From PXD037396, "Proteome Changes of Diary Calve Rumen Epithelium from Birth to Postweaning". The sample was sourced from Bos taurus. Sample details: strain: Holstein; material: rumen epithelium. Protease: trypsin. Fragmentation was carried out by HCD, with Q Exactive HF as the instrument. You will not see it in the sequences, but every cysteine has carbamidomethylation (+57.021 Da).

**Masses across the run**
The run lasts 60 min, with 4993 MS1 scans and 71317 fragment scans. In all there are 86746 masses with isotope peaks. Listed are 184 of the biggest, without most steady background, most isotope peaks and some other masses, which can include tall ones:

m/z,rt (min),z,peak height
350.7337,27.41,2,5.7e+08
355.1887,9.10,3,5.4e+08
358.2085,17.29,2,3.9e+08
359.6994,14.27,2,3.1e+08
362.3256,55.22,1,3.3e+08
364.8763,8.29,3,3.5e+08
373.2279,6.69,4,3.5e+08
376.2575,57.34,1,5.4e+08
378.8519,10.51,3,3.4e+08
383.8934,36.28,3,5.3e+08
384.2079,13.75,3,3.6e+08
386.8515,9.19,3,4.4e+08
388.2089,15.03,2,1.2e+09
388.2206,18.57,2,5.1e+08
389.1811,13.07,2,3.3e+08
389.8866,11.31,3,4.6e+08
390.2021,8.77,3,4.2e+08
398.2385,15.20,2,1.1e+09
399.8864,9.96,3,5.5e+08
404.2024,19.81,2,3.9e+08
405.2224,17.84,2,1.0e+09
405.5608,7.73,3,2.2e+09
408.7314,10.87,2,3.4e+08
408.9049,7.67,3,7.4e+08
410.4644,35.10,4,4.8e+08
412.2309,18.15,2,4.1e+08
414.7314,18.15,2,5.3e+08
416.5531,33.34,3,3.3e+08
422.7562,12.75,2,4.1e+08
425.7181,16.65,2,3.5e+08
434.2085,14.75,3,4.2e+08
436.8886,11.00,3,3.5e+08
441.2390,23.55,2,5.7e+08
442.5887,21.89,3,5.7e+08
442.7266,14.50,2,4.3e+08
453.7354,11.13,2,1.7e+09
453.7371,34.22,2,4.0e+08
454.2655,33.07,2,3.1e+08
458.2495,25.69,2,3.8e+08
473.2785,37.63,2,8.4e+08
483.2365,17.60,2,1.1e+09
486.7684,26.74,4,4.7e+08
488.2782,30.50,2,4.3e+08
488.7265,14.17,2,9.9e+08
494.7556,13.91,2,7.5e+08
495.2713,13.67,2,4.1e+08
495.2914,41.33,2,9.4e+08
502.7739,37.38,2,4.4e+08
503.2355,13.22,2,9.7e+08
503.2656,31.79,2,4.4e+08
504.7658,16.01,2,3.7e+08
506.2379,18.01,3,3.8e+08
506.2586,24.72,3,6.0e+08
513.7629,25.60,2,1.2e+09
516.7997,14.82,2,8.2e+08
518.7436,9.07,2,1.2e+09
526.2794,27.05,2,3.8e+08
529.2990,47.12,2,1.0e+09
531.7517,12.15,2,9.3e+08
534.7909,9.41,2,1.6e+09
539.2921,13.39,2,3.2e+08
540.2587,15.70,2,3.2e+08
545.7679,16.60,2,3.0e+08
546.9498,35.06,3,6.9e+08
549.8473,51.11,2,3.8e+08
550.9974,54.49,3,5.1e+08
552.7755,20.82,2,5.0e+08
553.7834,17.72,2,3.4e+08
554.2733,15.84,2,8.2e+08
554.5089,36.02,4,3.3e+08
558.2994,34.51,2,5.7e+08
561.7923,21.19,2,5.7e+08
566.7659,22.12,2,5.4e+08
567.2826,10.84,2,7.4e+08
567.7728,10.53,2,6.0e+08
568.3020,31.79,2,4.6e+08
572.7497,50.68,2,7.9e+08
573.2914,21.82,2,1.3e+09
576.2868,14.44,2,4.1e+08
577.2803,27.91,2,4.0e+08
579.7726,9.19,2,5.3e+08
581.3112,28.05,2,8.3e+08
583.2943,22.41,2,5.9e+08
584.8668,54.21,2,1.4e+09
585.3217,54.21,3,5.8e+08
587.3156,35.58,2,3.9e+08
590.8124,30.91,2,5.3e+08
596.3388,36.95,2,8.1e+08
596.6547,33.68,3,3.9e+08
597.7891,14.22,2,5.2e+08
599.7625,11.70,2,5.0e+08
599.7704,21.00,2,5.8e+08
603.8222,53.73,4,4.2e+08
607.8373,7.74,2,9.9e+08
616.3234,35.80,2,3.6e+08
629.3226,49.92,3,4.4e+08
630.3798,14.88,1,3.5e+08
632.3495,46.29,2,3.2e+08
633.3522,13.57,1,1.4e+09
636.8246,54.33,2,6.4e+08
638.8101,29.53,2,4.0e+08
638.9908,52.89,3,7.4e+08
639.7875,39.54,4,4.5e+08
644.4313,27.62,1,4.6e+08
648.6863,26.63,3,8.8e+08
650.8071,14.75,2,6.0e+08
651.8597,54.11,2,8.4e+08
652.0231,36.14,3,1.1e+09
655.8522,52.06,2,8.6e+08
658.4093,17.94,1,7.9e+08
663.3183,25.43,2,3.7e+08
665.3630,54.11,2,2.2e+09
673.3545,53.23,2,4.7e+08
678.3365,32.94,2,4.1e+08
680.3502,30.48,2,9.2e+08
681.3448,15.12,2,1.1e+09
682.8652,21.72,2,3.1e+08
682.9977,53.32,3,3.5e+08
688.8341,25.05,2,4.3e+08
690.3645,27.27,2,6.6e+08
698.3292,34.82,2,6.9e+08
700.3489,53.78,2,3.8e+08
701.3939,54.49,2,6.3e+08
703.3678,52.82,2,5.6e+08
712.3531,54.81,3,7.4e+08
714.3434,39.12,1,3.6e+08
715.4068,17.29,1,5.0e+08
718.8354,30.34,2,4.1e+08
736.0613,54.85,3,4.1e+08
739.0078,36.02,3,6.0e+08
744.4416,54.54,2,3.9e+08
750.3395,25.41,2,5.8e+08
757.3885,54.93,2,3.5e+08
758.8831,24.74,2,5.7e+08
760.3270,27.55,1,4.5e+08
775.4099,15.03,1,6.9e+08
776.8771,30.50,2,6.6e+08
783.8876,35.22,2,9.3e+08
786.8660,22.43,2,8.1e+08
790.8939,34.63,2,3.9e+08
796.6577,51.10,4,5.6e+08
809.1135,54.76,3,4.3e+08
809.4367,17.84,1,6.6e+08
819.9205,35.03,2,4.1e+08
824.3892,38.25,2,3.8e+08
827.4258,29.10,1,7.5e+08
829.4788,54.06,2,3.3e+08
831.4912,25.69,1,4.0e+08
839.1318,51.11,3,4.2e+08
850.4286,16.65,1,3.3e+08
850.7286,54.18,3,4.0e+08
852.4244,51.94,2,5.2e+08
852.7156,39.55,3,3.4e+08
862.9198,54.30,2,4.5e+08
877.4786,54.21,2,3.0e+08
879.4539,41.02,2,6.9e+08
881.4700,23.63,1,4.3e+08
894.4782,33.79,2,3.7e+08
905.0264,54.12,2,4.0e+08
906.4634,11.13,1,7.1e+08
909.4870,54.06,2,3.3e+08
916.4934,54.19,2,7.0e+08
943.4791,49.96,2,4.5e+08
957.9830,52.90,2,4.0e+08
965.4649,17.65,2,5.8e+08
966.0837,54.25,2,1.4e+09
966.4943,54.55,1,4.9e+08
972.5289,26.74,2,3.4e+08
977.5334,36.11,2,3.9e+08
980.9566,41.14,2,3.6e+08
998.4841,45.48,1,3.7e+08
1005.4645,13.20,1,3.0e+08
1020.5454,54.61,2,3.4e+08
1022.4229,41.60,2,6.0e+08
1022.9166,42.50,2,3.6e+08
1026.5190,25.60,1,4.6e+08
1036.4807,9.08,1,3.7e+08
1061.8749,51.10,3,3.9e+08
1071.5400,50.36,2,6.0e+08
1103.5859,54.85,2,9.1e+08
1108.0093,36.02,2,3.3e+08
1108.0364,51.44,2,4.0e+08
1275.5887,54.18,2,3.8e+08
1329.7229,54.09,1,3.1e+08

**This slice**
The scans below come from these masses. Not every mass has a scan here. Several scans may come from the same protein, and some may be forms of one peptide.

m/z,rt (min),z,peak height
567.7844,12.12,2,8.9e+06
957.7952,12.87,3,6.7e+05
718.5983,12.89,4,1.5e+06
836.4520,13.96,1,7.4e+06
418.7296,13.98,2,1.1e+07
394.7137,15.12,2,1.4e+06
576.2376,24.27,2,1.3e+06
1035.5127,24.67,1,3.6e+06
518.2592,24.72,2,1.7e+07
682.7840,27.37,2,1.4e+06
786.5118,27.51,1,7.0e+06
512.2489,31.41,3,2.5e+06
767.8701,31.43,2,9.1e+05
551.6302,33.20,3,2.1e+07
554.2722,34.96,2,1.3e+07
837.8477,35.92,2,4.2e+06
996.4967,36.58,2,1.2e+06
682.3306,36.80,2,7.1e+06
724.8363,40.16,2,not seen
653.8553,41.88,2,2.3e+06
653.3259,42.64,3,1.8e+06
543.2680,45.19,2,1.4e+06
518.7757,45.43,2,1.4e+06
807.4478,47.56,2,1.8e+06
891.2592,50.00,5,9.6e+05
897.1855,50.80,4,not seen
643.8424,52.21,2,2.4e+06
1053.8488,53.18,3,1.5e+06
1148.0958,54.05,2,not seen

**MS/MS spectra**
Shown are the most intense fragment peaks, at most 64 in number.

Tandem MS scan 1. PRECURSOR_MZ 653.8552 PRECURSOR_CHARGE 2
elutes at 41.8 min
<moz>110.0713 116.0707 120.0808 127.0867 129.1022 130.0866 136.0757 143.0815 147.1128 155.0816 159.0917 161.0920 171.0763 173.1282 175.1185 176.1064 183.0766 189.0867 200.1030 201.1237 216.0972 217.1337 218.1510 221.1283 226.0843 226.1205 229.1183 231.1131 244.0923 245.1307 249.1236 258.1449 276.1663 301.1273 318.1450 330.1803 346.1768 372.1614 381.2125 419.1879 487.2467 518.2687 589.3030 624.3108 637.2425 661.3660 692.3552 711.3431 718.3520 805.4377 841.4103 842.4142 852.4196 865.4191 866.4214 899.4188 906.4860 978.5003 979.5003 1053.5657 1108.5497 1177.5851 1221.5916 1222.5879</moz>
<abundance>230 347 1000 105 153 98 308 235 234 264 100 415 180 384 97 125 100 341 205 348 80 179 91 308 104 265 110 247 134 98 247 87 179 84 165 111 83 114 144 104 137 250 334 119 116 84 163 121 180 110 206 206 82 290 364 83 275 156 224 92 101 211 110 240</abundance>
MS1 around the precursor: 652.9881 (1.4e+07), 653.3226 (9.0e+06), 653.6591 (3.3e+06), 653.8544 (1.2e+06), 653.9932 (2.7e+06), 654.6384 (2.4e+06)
Sequence: GVPFTLTTVDTR (confident)
Protein: Chloride intracellular channel protein 3 (CLIC3, A6QL90)
Peak annotations: imm. F at 120.0808 | a2 at 129.1022 | y1 at 175.1185 | y2 at 276.1663 | y6 at 692.3552 | y7 at 805.4377 | y8 at 906.4860

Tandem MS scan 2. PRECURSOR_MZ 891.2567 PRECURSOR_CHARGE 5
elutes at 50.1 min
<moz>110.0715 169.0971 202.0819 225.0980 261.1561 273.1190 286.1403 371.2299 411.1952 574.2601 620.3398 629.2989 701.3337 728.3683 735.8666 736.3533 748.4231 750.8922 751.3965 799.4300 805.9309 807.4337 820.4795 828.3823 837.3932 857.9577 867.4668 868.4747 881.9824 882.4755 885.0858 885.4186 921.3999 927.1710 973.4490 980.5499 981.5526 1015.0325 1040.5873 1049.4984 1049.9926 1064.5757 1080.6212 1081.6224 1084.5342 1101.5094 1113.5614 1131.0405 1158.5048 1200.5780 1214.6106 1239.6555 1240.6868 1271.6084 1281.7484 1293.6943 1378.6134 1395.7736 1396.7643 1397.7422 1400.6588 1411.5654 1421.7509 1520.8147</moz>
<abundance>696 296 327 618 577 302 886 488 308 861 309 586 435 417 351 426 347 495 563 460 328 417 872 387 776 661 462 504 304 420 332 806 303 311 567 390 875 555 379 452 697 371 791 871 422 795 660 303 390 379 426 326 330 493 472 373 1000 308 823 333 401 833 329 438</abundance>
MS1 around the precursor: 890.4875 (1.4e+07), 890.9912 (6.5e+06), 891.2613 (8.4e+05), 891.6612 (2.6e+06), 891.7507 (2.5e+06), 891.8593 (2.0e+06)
Sequence: ETAHWKPPPWNDVDPPKDTLVSNLTLNFGPQHPAAHGVLR (possible)
Protein: NADH dehydrogenase [ubiquinone] iron-sulfur protein 2, mitochondrial (NDUFS2, P17694), if the peptide is right
Peak annotations: imm. H at 110.0715 | y12(2+) at 620.3398 | b6-NH3 at 736.3533 | y14(2+) at 750.8922 | y14(2+) M+1 at 751.3965 | y15(2+) at 807.4337 | y8 at 820.4795 | b14-H2O(2+) at 828.3823 | b14(2+) at 837.3932 | y16(2+) at 857.9577 | y26(3+) at 927.1710 | y19(2+) at 1015.0325 | y20(2+) at 1064.5757 | y12 at 1239.6555
Likely co-fragmented peptide: HSSVYPTQEELEAVQNMVSHTER (3+), giving b2 at 225.0980 | b4 at 411.1952 | b5 at 574.2601 | y5 at 629.2989 | y6 at 728.3683 | y8 at 973.4490 | y9 at 1101.5094 | b10 at 1158.5048 | y10 at 1200.5780 | y11 at 1271.6084 | y12 at 1400.6588

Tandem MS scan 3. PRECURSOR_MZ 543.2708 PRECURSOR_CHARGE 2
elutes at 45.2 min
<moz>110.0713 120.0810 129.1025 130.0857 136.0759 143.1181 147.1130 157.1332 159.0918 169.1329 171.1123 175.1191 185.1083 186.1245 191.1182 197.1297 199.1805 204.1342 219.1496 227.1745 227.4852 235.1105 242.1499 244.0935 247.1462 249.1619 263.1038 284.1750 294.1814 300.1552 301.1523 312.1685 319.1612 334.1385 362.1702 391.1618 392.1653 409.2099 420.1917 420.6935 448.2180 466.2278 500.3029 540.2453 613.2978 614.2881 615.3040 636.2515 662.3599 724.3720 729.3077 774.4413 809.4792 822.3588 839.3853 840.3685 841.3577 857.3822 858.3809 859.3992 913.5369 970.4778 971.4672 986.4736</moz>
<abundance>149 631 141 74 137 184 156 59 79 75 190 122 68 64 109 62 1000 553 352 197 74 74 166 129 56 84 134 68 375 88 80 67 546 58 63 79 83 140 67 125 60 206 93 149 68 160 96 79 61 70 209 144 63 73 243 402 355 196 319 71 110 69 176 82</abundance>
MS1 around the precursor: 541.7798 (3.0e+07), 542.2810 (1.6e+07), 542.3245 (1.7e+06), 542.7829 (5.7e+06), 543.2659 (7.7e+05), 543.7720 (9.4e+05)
Sequence: VFDAIMN(+0.98)FK (confident)
Protein: Elongation factor 2 (EEF2, Q3SYU2)
Peak annotations: imm. F at 120.0810 | y1-H2O at 129.1025 | y1-NH3 at 130.0857 | y1 at 147.1130 | a2 at 219.1496 | b2 at 247.1462 | y2 at 294.1814 | DAI internal at 300.1552 | FDA internal at 334.1385 | b3 at 362.1702 | y3 at 409.2099 | y4 at 540.2453 | y6 at 724.3720 | y7-NH3 at 822.3588 | y7 at 839.3853 | y8 at 986.4736

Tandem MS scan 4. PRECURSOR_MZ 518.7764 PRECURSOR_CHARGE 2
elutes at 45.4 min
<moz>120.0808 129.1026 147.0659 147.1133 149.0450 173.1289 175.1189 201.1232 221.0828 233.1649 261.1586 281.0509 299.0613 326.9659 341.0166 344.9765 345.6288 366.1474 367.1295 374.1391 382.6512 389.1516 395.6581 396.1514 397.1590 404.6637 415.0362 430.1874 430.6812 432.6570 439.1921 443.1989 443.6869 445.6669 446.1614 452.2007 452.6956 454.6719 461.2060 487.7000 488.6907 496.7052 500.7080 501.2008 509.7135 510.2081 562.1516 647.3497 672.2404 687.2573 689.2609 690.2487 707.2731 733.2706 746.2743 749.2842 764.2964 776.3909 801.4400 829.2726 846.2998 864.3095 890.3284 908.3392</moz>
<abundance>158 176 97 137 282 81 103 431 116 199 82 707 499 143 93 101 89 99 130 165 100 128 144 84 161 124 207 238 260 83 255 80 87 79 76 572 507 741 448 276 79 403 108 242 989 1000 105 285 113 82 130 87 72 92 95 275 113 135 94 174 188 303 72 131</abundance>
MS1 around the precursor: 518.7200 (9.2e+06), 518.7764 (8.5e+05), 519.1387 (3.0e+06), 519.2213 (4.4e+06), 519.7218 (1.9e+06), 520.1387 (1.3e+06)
Sequence: LFEPFEVR (probable)
Protein: Protein THEM6 (THEM6, A6H707)
Peak annotations: imm. F at 120.0808 | y1 at 175.1189 | a2 at 233.1649 | b2 at 261.1586 | y5 at 647.3497 | y6 at 776.3909

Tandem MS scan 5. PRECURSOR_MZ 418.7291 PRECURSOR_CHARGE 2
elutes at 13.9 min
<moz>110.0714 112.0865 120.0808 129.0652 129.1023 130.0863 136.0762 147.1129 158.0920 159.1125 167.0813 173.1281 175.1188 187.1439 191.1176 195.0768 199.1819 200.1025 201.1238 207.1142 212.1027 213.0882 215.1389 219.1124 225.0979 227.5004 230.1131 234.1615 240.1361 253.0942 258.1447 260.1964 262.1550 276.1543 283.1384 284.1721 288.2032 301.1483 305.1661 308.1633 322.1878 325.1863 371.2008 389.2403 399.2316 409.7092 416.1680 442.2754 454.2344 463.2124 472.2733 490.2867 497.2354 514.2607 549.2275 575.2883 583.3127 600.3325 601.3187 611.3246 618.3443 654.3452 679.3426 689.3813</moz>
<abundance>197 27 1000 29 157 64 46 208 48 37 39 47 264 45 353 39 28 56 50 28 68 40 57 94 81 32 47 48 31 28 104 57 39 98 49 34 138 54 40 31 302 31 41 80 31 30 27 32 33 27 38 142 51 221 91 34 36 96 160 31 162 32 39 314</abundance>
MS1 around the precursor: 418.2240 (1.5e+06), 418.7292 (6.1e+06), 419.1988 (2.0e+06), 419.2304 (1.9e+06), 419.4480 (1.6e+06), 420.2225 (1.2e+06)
Sequence: FAQTLEK (confident)
Protein: Isocitrate dehydrogenase [NADP], mitochondrial (IDH2, Q04467)
Peak annotations: imm. F at 120.0808 | y1-H2O at 129.1023 | y1-NH3 at 130.0863 | y1 at 147.1129 | TL-CO internal at 187.1439 | a2 at 191.1176 | AQ internal at 200.1025 | QT-H2O internal at 212.1027 | TL internal at 215.1389 | b2 at 219.1124 | QT internal at 230.1131 | y2-H2O at 258.1447 | y2 at 276.1543 | AQT-H2O internal at 283.1384 | AQT internal at 301.1483 | y3 at 389.2403 | y4-H2O at 472.2733 | y4 at 490.2867 | y5-H2O at 600.3325 | y5-NH3 at 601.3187 | y5 at 618.3443 | y6 at 689.3813

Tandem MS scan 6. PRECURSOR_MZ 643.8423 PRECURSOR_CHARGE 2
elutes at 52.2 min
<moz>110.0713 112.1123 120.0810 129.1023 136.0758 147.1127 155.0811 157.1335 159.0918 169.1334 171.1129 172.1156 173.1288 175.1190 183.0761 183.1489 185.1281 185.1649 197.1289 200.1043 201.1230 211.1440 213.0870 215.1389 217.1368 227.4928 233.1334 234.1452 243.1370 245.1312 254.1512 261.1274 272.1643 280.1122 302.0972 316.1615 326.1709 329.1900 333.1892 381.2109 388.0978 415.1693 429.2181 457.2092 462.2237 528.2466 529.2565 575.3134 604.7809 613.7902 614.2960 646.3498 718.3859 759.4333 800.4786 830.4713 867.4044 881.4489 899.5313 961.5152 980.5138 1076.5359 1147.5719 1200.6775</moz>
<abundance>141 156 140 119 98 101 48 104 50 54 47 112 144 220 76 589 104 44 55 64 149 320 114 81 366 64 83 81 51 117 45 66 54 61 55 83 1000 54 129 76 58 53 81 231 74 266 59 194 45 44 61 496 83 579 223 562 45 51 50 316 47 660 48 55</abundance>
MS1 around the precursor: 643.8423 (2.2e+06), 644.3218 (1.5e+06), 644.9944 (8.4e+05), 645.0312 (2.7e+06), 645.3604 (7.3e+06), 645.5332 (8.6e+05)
Sequence: (+26.02)-LADMALALESAR (probable)
Protein: Short-chain specific acyl-CoA dehydrogenase, mitochondrial (ACADS, Q3ZBF6)
Peak annotations: a1 at 112.1123 | AL-CO internal at 157.1335 | y1 at 175.1190 | a2 at 183.1489 | AL internal at 185.1281 | b2 at 211.1440 | y3-NH3 at 316.1615 | b3 at 326.1709 | y3 at 333.1892 | a4 at 429.2181 | b4 at 457.2092 | y4 at 462.2237 | b5 at 528.2466 | y5 at 575.3134 | y6 at 646.3498 | y7 at 759.4333 | y8 at 830.4713 | y9 at 961.5152 | y10 at 1076.5359 | y11 at 1147.5719

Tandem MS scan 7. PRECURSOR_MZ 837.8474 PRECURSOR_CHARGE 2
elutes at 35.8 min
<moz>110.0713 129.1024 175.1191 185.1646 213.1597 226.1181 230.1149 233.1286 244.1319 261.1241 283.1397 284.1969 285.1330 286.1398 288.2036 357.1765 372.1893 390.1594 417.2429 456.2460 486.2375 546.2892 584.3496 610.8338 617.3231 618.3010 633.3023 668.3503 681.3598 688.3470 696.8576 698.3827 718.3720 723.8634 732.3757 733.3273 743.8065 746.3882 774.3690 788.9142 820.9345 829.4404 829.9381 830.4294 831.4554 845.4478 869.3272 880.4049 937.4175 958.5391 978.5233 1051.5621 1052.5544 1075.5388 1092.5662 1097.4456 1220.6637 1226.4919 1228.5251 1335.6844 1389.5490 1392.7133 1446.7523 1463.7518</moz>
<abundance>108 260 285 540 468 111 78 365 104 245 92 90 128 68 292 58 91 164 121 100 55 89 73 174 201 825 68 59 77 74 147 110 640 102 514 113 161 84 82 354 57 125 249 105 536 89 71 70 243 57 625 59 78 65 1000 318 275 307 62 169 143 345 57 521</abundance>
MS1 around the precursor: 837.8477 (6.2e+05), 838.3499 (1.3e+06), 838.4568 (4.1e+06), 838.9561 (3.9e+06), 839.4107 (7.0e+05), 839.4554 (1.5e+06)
Sequence: TSPYECGFDPMGSAR (confident)
Protein: NADH-ubiquinone oxidoreductase chain 3 (MT-ND3, P03898)
Peak annotations: y1 at 175.1191 | b3 at 286.1398 | y6 at 618.3010 | y7 at 733.3273 | y13(2+) at 743.8065 | y8 at 880.4049 | y9 at 937.4175 | y10 at 1097.4456 | y11 at 1226.4919 | y12 at 1389.5490
Likely co-fragmented peptide: VLAGDKNFITAEELR (2+), giving b2 at 213.1597 | b3 at 284.1969 | y2 at 288.2036 | y3 at 417.2429 | b5 at 456.2460 | y4 at 546.2892 | y5 at 617.3231 | b7 at 698.3827 | y6 at 718.3720 | y7 at 831.4554 | b8 at 845.4478 | b9 at 958.5391 | y8 at 978.5233 | y9 at 1092.5662 | y10 at 1220.6637 | y11 at 1335.6844 | y12 at 1392.7133 | y13 at 1463.7518

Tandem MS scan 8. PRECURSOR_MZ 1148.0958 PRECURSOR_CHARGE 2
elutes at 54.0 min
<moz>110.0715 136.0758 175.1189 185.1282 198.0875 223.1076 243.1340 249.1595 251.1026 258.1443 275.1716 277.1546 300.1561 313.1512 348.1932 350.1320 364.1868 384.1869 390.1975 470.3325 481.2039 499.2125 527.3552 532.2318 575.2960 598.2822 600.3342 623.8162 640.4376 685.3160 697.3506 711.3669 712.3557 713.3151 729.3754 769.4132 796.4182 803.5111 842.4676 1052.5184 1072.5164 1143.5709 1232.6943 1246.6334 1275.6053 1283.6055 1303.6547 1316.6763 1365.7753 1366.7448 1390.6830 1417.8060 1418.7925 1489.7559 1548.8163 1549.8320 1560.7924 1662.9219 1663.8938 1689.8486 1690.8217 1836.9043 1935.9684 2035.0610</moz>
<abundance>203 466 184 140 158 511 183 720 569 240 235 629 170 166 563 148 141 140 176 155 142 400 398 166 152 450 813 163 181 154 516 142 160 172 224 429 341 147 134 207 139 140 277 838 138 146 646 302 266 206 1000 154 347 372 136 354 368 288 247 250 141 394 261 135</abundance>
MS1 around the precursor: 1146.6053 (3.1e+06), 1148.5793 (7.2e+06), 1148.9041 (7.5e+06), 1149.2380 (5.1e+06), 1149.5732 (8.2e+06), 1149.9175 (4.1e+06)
Sequence: GCASTGVIMSVN(+0.98)NSLYLGPILK (possible) / GCASTGVIMSVNN(+0.98)SLYLGPILK (possible)
Protein: Short-chain specific acyl-CoA dehydrogenase, mitochondrial (ACADS, Q3ZBF6)
Peak annotations for the leading candidate: imm. Y at 136.0758 | y4 at 470.3325 | y5 at 527.3552 | y6 at 640.4376 | y7 at 803.5111 | y11 at 1232.6943 | y13 at 1418.7925 | y14 at 1549.8320 | y15 at 1662.9219

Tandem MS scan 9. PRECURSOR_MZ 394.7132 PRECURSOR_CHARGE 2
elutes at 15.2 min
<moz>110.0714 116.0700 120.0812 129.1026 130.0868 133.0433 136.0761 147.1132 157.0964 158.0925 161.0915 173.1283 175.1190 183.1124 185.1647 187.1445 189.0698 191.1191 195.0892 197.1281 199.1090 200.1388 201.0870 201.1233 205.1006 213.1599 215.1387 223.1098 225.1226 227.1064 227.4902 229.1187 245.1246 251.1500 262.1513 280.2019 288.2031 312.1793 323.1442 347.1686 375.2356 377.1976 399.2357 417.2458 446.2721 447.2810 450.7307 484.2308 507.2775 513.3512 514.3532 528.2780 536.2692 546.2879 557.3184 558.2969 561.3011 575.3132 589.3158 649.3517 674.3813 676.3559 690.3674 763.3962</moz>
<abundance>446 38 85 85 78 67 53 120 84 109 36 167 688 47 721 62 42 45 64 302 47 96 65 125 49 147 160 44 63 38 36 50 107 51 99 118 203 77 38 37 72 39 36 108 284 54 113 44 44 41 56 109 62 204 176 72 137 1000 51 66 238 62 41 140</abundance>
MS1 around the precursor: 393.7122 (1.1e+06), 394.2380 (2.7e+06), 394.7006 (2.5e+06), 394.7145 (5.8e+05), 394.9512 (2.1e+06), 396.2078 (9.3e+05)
Sequence: NLSGELR (probable)
Protein: Cell division cycle and apoptosis regulator protein 1 (CCAR1, Q17R04)
Peak annotations: y1-NH3 at 158.0925 | y1 at 175.1190 | a2 at 200.1388 | y2 at 288.2031 | y3-H2O at 399.2357 | y3 at 417.2458 | y5 at 561.3011 | y6 at 674.3813

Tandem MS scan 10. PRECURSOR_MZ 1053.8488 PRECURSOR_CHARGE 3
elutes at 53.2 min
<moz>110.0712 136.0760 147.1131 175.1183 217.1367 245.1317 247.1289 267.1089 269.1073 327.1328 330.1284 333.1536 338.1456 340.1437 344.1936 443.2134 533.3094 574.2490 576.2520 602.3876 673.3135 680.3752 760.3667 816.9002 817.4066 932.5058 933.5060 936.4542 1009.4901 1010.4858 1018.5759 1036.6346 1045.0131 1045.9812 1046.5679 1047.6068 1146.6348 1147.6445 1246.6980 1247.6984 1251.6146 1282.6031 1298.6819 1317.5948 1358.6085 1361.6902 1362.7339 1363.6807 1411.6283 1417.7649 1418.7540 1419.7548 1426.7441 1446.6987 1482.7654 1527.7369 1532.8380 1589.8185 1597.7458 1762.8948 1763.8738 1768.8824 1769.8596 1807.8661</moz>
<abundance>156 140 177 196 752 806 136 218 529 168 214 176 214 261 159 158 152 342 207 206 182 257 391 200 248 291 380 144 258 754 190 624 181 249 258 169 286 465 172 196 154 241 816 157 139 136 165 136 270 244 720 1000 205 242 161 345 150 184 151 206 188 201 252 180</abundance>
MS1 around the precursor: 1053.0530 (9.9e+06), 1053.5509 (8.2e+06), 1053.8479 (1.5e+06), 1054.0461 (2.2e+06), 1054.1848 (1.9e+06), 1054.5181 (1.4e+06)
Sequence: MHAAYVRPGGVHQDLPLGLMDDIYEFSK (probable)
Protein: NADH dehydrogenase [ubiquinone] iron-sulfur protein 2, mitochondrial (NDUFS2, P17694)
Peak annotations: imm. H at 110.0712 | imm. Y at 136.0760 | y1 at 147.1131 | b2 at 269.1073 | b3 at 340.1437 | b5 at 574.2490 | b6 at 673.3135 | b14(2+) at 760.3667 | b15(2+) at 816.9002 | b15(2+) M+1 at 817.4066 | y11 at 1317.5948 | y13 at 1527.7369

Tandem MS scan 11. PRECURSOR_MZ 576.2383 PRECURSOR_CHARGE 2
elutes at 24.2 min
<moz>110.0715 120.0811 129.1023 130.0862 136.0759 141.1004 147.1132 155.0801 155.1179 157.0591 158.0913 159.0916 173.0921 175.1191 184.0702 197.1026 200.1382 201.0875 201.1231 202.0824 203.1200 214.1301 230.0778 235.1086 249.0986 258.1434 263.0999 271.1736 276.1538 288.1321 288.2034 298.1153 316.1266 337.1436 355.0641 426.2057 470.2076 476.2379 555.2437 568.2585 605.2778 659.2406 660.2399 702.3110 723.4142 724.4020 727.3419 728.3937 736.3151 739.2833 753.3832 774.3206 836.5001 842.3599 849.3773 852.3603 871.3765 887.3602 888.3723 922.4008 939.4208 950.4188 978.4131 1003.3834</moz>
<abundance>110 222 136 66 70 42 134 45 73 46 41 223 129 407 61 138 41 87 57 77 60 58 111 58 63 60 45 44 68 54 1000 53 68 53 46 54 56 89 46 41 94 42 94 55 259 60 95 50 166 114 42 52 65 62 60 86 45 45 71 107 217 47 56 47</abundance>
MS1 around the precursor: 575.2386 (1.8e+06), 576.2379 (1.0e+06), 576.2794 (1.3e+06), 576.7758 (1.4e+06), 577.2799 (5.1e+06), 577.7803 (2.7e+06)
Sequence: NDWMEAEEK (confident)
Protein: L-caldesmon (Q8HYY3)
Peak annotations: y1-H2O at 129.1023 | y1-NH3 at 130.0862 | y1 at 147.1132 | imm. W at 159.0916 | a2 at 202.0824 | b2 at 230.0778 | y2-H2O at 258.1434 | y2 at 276.1538 | y4 at 476.2379 | y5 at 605.2778 | y6 at 736.3151 | y7 at 922.4008

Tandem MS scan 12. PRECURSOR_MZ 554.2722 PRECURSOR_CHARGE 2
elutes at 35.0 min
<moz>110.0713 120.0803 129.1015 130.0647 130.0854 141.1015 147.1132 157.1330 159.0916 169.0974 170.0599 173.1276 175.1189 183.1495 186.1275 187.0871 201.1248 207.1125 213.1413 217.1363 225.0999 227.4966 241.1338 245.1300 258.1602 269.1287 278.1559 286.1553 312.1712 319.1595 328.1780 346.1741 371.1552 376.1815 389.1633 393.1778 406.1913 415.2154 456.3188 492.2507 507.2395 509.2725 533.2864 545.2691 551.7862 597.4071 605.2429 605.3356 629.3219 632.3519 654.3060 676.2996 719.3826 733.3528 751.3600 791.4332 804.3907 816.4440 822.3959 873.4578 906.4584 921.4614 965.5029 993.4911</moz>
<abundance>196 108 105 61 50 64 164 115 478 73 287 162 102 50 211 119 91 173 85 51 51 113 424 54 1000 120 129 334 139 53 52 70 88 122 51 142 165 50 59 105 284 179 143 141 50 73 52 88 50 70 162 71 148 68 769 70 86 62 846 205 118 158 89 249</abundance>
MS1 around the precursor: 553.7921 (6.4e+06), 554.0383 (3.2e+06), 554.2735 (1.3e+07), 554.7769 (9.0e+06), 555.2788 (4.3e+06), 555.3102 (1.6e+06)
Sequence: WVAPFTSGDK (probable)
Protein: Short-chain specific acyl-CoA dehydrogenase, mitochondrial (ACADS, Q3ZBF6)
Peak annotations: imm. F at 120.0803 | y1-H2O at 129.1015 | y1-NH3 at 130.0854 | AP-CO internal at 141.1015 | y1 at 147.1132 | imm. W at 159.0916 | AP internal at 169.0974 | a2 at 258.1602 | b2 at 286.1553 | y3 at 319.1595 | PFT internal at 346.1741 | y7(2+) at 376.1815 | y4-NH3 at 389.1633 | FTSG internal at 393.1778 | y4 at 406.1913 | y5 at 507.2395 | precursor-H2O(2+) at 545.2691 | y6 at 654.3060 | y7-H2O at 733.3528 | y7 at 751.3600 | y8-H2O at 804.3907 | y8 at 822.3959 | y9 at 921.4614
Likely co-fragmented peptide: SFGPSVIMNR (2+), giving y1 at 175.1189 | y4 at 533.2864 | y5 at 632.3519 | y6 at 719.3826 | y8 at 873.4578

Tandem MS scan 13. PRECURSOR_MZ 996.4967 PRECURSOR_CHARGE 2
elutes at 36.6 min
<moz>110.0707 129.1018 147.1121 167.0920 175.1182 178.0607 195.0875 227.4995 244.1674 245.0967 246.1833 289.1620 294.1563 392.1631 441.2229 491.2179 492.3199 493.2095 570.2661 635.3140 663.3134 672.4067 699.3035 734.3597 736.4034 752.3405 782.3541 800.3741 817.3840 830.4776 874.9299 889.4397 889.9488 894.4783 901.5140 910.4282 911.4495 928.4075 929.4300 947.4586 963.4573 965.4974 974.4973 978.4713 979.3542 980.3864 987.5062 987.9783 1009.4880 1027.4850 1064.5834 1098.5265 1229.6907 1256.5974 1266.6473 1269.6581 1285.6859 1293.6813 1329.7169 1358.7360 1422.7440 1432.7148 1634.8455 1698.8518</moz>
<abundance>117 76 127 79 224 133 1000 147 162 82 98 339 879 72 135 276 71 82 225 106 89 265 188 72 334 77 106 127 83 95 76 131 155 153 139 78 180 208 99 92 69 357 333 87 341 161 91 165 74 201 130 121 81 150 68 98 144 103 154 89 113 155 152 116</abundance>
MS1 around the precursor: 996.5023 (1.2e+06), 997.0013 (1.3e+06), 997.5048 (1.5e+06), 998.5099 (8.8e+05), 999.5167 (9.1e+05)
Sequence: GHVFEETQVAGTPM(+15.99)FVVK (confident)
Protein: Elongation factor 2 (EEF2, Q3SYU2)
Peak annotations: imm. H at 110.0707 | y1-H2O at 129.1018 | y1 at 147.1121 | a2 at 167.0920 | b2 at 195.0875 | PM(+15.99) internal at 245.0967 | y2 at 246.1833 | b3 at 294.1563 | PM(+15.99)F internal at 392.1631 | b4 at 441.2229 | y4 at 492.3199 | TPM(+15.99)F internal at 493.2095 | b5 at 570.2661 | y6-CH4SO at 672.4067 | b6 at 699.3035 | y6 at 736.4034 | b7-H2O at 782.3541 | y8-CH4SO at 830.4776 | y8 at 894.4783 | y9-CH4SO at 901.5140 | b8 at 928.4075 | y9 at 965.4974 | precursor-H2O(2+) at 987.5062 | precursor-NH3(2+) at 987.9783 | b9-H2O at 1009.4880 | b9 at 1027.4850 | y10 at 1064.5834 | b10 at 1098.5265 | y12-CH4SO at 1229.6907 | b12 at 1256.5974 | y12 at 1293.6813 | y13-CH4SO at 1358.7360 | y13 at 1422.7440 | y15-CH4SO at 1634.8455 | y15 at 1698.8518

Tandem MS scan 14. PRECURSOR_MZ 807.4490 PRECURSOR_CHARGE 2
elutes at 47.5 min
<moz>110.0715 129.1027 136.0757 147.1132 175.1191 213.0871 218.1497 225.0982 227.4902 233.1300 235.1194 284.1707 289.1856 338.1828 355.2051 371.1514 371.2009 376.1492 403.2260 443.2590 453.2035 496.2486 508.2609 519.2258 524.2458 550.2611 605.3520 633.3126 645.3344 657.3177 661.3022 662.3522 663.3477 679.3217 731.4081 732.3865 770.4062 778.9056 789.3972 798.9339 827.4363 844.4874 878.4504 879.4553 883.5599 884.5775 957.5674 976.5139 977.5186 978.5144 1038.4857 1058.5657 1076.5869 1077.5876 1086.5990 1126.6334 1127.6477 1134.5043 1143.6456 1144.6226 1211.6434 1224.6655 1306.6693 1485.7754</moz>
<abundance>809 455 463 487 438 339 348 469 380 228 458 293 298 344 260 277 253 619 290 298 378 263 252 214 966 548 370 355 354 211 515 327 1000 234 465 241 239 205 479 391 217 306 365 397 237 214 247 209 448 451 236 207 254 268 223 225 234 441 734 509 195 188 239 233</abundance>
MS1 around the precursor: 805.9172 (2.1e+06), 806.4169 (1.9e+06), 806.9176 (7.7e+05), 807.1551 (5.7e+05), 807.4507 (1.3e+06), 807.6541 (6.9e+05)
Sequence: KN(+0.98)NLGELINTLNAAK (likely) / KNN(+0.98)LGELINTLNAAK (unlikely)
Protein: Triosephosphate isomerase (TPI1, Q5E956)
Peak annotations for the leading candidate: y1-H2O at 129.1027 | y1 at 147.1132 | y2 at 218.1497 | y3 at 289.1856 | y4 at 403.2260 | b6 at 657.3177 | b12(2+) at 663.3477 | y7 at 731.4081 | b7 at 770.4062 | precursor-NH3(2+) at 798.9339 | y8 at 844.4874 | y9 at 957.5674 | y10 at 1086.5990 | y11 at 1143.6456 | b11 at 1211.6434 | y14 at 1485.7754

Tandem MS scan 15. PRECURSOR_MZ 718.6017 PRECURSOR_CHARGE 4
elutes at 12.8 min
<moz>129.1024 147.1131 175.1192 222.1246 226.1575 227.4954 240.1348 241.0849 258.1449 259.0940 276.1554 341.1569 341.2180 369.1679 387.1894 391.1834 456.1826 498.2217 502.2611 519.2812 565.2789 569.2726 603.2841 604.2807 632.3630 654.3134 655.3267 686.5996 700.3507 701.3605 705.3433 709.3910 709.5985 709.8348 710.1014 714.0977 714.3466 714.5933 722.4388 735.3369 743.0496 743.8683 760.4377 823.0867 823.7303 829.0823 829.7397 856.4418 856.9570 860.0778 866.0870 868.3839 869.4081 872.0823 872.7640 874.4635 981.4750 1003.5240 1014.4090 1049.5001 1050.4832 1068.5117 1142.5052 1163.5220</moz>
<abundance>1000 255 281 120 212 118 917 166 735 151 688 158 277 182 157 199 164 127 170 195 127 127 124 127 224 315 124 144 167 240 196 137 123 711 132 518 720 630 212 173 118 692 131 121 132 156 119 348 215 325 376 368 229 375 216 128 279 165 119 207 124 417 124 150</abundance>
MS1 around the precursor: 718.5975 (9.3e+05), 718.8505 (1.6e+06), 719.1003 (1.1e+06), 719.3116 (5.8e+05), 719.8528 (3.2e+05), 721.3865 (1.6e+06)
Sequence: EKEEEEEEKPKPGSIEENQLKDEK (confident)
Protein: L-caldesmon (Q8HYY3)
Peak annotations: y1-H2O at 129.1024 | y1 at 147.1131 | KP internal at 226.1575 | b2-H2O at 240.1348 | EE-H2O internal at 241.0849 | b2 at 258.1449 | EE internal at 259.0940 | y2 at 276.1554 | b3 at 387.1894 | y3 at 391.1834 | b4-H2O at 498.2217 | y8(2+) at 502.2611 | y4 at 519.2812 | y5 at 632.3630 | y22(4+) at 654.3134 | precursor-H2O(4+) at 714.0977 | precursor-NH3(4+) at 714.3466 | precursor-NH3(4+) M+1 at 714.5933 | y19(3+) at 743.0496 | y13(2+) at 743.8683 | y21(3+) at 829.0823 | y15(2+) at 856.4418 | b22(3+) at 866.0870 | y22(3+) at 872.0823 | y7 at 874.4635 | y8 at 1003.5240 | b8-H2O at 1014.4090 | b9-H2O at 1142.5052

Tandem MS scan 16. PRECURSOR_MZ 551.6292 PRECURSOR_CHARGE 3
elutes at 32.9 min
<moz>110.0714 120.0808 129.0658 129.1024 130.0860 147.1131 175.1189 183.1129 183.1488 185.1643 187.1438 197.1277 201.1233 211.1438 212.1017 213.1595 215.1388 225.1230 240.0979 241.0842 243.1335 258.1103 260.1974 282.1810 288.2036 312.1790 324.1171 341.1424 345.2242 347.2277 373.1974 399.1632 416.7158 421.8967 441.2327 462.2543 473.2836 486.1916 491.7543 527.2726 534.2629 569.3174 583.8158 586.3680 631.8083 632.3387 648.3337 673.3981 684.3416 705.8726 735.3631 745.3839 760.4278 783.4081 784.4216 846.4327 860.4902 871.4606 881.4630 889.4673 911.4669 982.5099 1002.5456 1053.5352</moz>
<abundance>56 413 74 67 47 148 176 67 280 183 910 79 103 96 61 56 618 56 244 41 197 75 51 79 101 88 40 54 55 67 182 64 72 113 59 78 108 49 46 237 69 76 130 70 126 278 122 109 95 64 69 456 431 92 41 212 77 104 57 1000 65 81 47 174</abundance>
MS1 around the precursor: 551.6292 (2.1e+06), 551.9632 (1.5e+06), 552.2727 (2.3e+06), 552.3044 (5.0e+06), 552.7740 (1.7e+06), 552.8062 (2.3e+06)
Sequence: ELFPIAAQVDKEHR (confident)
Protein: Short-chain specific acyl-CoA dehydrogenase, mitochondrial (ACADS, Q3ZBF6)
Peak annotations: imm. H at 110.0714 | imm. F at 120.0808 | y1 at 175.1189 | a2 at 215.1388 | b2-H2O at 225.1230 | b2 at 243.1335 | PIA internal at 282.1810 | y2 at 312.1790 | y11(3+) at 421.8967 | y8(2+) at 491.7543 | y9(2+) at 527.2726 | y4 at 569.3174 | y10(2+) at 583.8158 | y11(2+) at 632.3387 | y5 at 684.3416 | y12(2+) at 705.8726 | y6 at 783.4081 | y7 at 911.4669 | y8 at 982.5099 | y9 at 1053.5352
Likely co-fragmented peptide: EQTPWDSIK (2+), giving y1 at 147.1131 | b2 at 258.1103 | y2 at 260.1974 | y3 at 347.2277 | y4 at 462.2543 | y5 at 648.3337 | y6 at 745.3839 | y7 at 846.4327

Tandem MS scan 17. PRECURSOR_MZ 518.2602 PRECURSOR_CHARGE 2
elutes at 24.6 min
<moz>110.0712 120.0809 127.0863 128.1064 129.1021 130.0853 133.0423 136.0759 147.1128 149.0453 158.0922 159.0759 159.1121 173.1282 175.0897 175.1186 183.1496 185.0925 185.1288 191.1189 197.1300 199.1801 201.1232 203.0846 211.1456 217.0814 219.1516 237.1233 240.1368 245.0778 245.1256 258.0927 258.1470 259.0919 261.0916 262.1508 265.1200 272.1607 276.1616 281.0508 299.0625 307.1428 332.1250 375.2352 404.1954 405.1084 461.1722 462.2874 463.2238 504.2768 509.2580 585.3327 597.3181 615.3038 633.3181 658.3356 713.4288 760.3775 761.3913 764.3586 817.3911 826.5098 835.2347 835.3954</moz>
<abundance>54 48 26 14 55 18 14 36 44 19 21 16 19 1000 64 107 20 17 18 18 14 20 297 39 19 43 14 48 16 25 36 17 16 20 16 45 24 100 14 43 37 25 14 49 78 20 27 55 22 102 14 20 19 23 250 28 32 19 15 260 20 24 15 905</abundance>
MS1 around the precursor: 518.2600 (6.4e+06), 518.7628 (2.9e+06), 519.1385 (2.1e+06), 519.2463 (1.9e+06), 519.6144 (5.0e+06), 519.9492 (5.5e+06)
Sequence: SIAMEEISR (confident)
Protein: Short-chain specific acyl-CoA dehydrogenase, mitochondrial (ACADS, Q3ZBF6)
Peak annotations: y1-NH3 at 158.0922 | a2 at 173.1282 | AM-CO internal at 175.0897 | y1 at 175.1186 | IA internal at 185.1288 | b2 at 201.1232 | AM internal at 203.0846 | y2-NH3 at 245.1256 | EE internal at 259.0919 | ME internal at 261.0916 | y2 at 262.1508 | b3 at 272.1607 | AME internal at 332.1250 | y3 at 375.2352 | AMEE internal at 461.1722 | y4 at 504.2768 | precursor-H2O(2+) at 509.2580 | y5-H2O at 615.3038 | y5 at 633.3181 | y6 at 764.3586 | y7-H2O at 817.3911 | y7 at 835.3954

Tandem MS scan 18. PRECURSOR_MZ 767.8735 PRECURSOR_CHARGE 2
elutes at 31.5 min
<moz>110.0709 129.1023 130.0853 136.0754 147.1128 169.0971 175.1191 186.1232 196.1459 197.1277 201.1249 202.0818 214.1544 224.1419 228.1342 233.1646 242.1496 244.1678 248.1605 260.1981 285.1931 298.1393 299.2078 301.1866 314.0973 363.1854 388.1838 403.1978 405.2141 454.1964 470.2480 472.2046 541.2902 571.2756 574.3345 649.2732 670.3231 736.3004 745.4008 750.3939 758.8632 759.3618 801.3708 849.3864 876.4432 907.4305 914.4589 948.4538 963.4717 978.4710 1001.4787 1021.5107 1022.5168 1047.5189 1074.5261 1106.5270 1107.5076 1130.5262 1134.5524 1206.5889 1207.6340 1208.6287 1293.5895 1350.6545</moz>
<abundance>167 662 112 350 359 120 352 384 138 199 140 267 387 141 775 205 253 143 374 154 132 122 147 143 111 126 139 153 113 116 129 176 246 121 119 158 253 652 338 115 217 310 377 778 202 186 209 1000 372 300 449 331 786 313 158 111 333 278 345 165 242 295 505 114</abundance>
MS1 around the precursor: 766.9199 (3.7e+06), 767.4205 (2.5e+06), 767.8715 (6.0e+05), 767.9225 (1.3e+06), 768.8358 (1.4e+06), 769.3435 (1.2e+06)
Sequence: QLYESLMEAHASR (confident)
Protein: Protein MIX23 (MIX23, A4FUI1)
Peak annotations: imm. H at 110.0709 | imm. Y at 136.0754 | y1 at 175.1191 | a2 at 214.1544 | b2-H2O at 224.1419 | b2 at 242.1496 | b3-NH3 at 388.1838 | b3 at 405.2141 | y4 at 470.2480 | y5 at 541.2902 | y6 at 670.3231 | precursor-H2O(2+) at 758.8632 | precursor-NH3(2+) at 759.3618 | y7 at 801.3708 | y8 at 914.4589 | y9 at 1001.4787 | y10 at 1130.5262 | y11 at 1293.5895
Likely co-fragmented peptide: SNEDQSMGNWQIK (2+), giving y1 at 147.1128 | b2 at 202.0818 | y2 at 260.1981 | y4 at 574.3345 | y6 at 745.4008 | y7 at 876.4432 | y8 at 963.4717

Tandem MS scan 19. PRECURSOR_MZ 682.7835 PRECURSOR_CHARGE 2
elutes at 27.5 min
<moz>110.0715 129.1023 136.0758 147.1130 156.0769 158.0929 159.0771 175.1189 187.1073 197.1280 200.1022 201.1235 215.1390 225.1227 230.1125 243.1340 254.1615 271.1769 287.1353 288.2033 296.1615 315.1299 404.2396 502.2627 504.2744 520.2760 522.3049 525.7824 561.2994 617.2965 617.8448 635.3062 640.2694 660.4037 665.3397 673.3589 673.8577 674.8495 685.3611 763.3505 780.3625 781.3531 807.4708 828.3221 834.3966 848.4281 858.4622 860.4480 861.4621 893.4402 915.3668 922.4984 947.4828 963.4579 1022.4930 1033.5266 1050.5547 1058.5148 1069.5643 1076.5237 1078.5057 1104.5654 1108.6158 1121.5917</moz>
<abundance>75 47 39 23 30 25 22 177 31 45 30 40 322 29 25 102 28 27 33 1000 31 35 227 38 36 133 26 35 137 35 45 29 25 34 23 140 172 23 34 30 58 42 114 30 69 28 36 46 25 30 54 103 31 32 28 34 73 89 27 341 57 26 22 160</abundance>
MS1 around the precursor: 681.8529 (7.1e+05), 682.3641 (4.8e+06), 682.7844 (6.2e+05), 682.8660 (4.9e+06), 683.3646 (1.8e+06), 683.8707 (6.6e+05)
Sequence: TGQYSGMFDCAK (probable)
Protein: Mitochondrial adenyl nucleotide antiporter SLC25A24 (SLC25A24, A5PJZ1)
Peak annotations: y1-H2O at 129.1023 | imm. Y at 136.0758 | y1 at 147.1130 | b2 at 159.0771 | y2-NH3 at 201.1235 | b3 at 287.1353 | y5 at 640.2694 | y7 at 828.3221 | y8 at 915.3668

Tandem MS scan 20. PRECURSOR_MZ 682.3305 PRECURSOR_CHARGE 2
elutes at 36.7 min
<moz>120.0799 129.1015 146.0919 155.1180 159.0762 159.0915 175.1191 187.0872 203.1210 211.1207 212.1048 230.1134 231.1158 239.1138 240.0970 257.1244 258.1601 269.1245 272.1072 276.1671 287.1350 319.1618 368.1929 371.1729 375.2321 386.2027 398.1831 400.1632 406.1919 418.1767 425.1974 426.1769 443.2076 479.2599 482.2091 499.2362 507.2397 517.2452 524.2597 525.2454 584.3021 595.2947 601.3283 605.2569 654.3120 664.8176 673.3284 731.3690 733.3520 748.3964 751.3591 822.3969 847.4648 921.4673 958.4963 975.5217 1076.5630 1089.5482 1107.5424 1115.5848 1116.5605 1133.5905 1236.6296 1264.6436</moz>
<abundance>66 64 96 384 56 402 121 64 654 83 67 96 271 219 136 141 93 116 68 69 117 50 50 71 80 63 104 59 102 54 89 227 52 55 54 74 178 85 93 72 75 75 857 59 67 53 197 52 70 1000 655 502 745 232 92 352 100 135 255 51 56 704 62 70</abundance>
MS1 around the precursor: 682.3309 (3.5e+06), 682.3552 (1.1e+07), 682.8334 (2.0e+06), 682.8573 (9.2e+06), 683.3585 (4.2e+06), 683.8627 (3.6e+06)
Relative to scan 12, the neutral mass is about 256.12 Da heavier. The peaks in common include that scan's y3, y4, y5, y6, y7, y8 and y9.
Sequence: QQWVAPFTSGDK (probable)
Protein: Short-chain specific acyl-CoA dehydrogenase, mitochondrial (ACADS, Q3ZBF6)
Peak annotations: imm. F at 120.0799 | y1-H2O at 129.1015 | imm. W at 159.0915 | b2-H2O at 239.1138 | b2-NH3 at 240.0970 | b2 at 257.1244 | y3 at 319.1618 | y4 at 406.1919 | b3-H2O at 425.1974 | b3-NH3 at 426.1769 | b3 at 443.2076 | y5 at 507.2397 | b4-H2O at 524.2597 | b4-NH3 at 525.2454 | b5-H2O at 595.2947 | PFTSGD internal at 605.2569 | y6 at 654.3120 | precursor-H2O(2+) at 673.3284 | y7-H2O at 733.3520 | y7 at 751.3591 | y8 at 822.3969 | y9 at 921.4673 | b8 at 958.4963 | y10-H2O at 1089.5482 | y10 at 1107.5424
Likely co-fragmented peptide: VMGTQVFPEVTR (2+), giving y1 at 175.1191 | b2 at 231.1158 | y2 at 276.1671 | y3 at 375.2321 | b5 at 517.2452 | y5 at 601.3283 | y6 at 748.3964 | y7 at 847.4648 | y8 at 975.5217 | y10 at 1133.5905 | y11 at 1264.6436

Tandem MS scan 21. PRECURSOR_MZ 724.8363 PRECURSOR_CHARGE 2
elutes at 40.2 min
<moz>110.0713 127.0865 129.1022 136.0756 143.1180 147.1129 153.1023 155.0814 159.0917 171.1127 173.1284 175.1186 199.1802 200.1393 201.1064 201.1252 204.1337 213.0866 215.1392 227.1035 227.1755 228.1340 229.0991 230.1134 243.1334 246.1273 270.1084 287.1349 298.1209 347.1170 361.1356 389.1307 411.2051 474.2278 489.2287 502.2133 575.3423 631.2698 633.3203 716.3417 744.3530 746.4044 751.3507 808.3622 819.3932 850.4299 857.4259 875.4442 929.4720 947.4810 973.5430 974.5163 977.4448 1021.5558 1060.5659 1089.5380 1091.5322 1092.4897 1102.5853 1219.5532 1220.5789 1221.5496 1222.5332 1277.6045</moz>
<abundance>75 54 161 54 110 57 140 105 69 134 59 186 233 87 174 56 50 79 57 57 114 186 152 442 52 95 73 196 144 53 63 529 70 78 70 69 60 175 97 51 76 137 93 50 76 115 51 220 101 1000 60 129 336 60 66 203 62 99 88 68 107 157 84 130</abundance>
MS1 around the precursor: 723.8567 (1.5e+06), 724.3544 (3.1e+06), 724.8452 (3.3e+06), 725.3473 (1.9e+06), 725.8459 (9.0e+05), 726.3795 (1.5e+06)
Sequence: KIWCFGPDGTGPN (possible)
Protein: Elongation factor 2 (EEF2, Q3SYU2), if the peptide is right
Peak annotations: imm. W at 159.0917 | y2-NH3 at 213.0866 | y2 at 230.1134 | y3-NH3 at 270.1084 | y3 at 287.1349 | b11 at 1219.5532

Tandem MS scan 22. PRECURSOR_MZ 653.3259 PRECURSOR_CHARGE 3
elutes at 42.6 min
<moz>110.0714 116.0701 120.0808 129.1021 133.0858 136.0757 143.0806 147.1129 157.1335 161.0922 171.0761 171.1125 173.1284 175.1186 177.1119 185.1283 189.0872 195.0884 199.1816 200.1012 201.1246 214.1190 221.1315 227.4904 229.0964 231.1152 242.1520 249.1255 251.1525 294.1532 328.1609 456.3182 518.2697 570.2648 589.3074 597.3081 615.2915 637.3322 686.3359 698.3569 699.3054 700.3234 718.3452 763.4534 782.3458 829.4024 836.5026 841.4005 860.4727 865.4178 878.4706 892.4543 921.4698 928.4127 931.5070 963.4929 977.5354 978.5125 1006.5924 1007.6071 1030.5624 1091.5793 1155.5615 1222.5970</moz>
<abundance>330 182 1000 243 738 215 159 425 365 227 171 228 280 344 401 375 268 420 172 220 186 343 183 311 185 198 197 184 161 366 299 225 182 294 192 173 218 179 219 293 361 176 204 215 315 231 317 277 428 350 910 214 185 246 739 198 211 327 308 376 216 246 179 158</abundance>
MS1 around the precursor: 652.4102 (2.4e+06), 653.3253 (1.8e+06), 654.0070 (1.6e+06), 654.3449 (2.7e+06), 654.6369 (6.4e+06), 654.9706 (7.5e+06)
Against scan 13, this peptide measures about 34.02 Da lighter. Recurring here: scan 13's b2, b3, b5, b6, b8 and y1. Shifted by that mass: scan 13's y8 to 860.4727, y10 to 1030.5624.
Sequence: GHVFEETQVAGT(-18.01)PMFVVK (likely)
Protein: Elongation factor 2 (EEF2, Q3SYU2), if the peptide is right
Peak annotations: imm. H at 110.0714 | imm. F at 120.0808 | y1-H2O at 129.1021 | y1 at 147.1129 | y3(2+) at 173.1284 | b2 at 195.0884 | b3 at 294.1532 | b5 at 570.2648 | b6 at 699.3054 | b7-H2O at 782.3458 | y8 at 860.4727 | b8 at 928.4127 | y9 at 931.5070 | y10 at 1030.5624 | b11 at 1155.5615

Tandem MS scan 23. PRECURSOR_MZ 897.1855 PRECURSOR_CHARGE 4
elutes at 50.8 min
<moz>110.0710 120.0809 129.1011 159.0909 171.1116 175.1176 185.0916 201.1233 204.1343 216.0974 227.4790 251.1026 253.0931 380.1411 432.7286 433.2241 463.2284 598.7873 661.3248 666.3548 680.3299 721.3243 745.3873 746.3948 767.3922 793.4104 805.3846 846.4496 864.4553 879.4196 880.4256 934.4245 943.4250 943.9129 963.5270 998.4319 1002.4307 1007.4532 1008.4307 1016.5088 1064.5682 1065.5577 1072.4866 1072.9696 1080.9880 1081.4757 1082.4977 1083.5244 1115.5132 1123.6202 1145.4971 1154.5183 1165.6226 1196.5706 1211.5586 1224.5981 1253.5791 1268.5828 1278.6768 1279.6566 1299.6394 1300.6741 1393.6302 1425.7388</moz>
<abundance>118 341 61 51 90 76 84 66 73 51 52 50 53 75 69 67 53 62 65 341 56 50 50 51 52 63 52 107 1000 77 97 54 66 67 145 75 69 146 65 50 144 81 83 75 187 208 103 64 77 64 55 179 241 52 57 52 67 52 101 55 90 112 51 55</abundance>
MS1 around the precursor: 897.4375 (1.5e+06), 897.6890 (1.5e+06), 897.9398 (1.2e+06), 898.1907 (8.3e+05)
Sequence: HDKEGLLSMANAGSNTN(+0.98)GSQFFITTVPTPHLDGK (likely) / HDKEGLLSMANAGSN(+0.98)TNGSQFFITTVPTPHLDGK (unlikely)
Protein: Peptidyl-prolyl cis-trans isomerase D (PPID, P26882), if the peptide is right
Peak annotations for the leading candidate: imm. H at 110.0710 | imm. F at 120.0809 | y1-H2O at 129.1011 | GL internal at 171.1116 | LS internal at 201.1233 | y2 at 204.1343 | NT internal at 216.0974 | b2 at 253.0931 | y8(2+) at 432.7286 | PHLD internal at 463.2284 | b11(2+) at 598.7873 | PTPHLD internal at 661.3248 | y6 at 666.3548 | b6 at 680.3299 | y7 at 767.3922 | b7 at 793.4104 | y8-H2O at 846.4496 | y8 at 864.4553 | b19-H2O(2+) at 934.4245 | b19(2+) at 943.4250 | y9 at 963.5270 | b20-H2O(2+) at 998.4319 | b20(2+) at 1007.4532 | y10 at 1064.5682 | b21-NH3(2+) at 1072.4866 | b21(2+) at 1080.9880 | b22-H2O(2+) at 1145.4971 | b22(2+) at 1154.5183 | y11 at 1165.6226 | b11 at 1196.5706 | b14-H2O at 1393.6302

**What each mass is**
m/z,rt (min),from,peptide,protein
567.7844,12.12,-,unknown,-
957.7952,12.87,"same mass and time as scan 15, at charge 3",EKEEEEEEKPKPGSIEENQLKDEK,L-caldesmon (Q8HYY3)
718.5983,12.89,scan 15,EKEEEEEEKPKPGSIEENQLKDEK,L-caldesmon (Q8HYY3)
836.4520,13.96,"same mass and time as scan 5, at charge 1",FAQTLEK,IDH2
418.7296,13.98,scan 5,FAQTLEK,IDH2
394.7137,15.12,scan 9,NLSGELR,CCAR1
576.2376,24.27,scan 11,NDWMEAEEK,L-caldesmon (Q8HYY3)
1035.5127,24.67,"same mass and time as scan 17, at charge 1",SIAMEEISR,ACADS
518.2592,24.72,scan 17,SIAMEEISR,ACADS
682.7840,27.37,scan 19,TGQYSGMFDCAK,SLC25A24
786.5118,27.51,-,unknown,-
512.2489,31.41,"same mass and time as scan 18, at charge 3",QLYESLMEAHASR,MIX23
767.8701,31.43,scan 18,QLYESLMEAHASR,MIX23
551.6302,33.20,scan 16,ELFPIAAQVDKEHR,ACADS
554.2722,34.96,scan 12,WVAPFTSGDK,ACADS
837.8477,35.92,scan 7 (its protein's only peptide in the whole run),TSPYECGFDPMGSAR,MT-ND3 (rests on one peptide)
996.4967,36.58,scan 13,GHVFEETQVAGTPM(+15.99)FVVK,EEF2
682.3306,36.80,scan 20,QQWVAPFTSGDK,ACADS
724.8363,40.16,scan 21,KIWCFGPDGTGPN (uncertain),"EEF2, if the peptide is right"
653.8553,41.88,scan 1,GVPFTLTTVDTR,CLIC3
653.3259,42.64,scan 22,GHVFEETQVAGT(-18.01)PMFVVK (uncertain),"EEF2, if the peptide is right"
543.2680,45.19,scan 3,VFDAIMN(+0.98)FK,EEF2
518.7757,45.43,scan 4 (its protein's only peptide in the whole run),LFEPFEVR,THEM6 (rests on one peptide)
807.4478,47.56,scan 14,KN(+0.98)NLGELINTLNAAK (site uncertain),TPI1
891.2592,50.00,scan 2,ETAHWKPPPWNDVDPPKDTLVSNLTLNFGPQHPAAHGVLR (uncertain),"NDUFS2, if the peptide is right"
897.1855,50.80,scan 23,HDKEGLLSMANAGSNTN(+0.98)GSQFFITTVPTPHLDGK (uncertain),"PPID, if the peptide is right"
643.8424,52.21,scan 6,(+26.02)-LADMALALESAR,ACADS
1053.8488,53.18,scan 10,MHAAYVRPGGVHQDLPLGLMDDIYEFSK,NDUFS2
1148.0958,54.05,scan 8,GCASTGVIMSVN(+0.98)NSLYLGPILK (site uncertain),ACADS

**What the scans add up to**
- Scans 3 and 13: 2 peptides of Elongation factor 2 (EEF2, Q3SYU2). These scans cover residues 300-308 and 768-785 of its 858 residues. Scans 21 and 22 may belong here too.
- Scans 6, 8, 12, 16, 17 and 20: 6 peptides of Short-chain specific acyl-CoA dehydrogenase, mitochondrial (ACADS, Q3ZBF6). These scans cover residues 52-65, 99-129, 137-148 and 314-325 of its 412 residues.
- Scans 11 and 15: 2 peptides of L-caldesmon (Q8HYY3). These scans cover residues 175-183 and 189-212 of its 535 residues.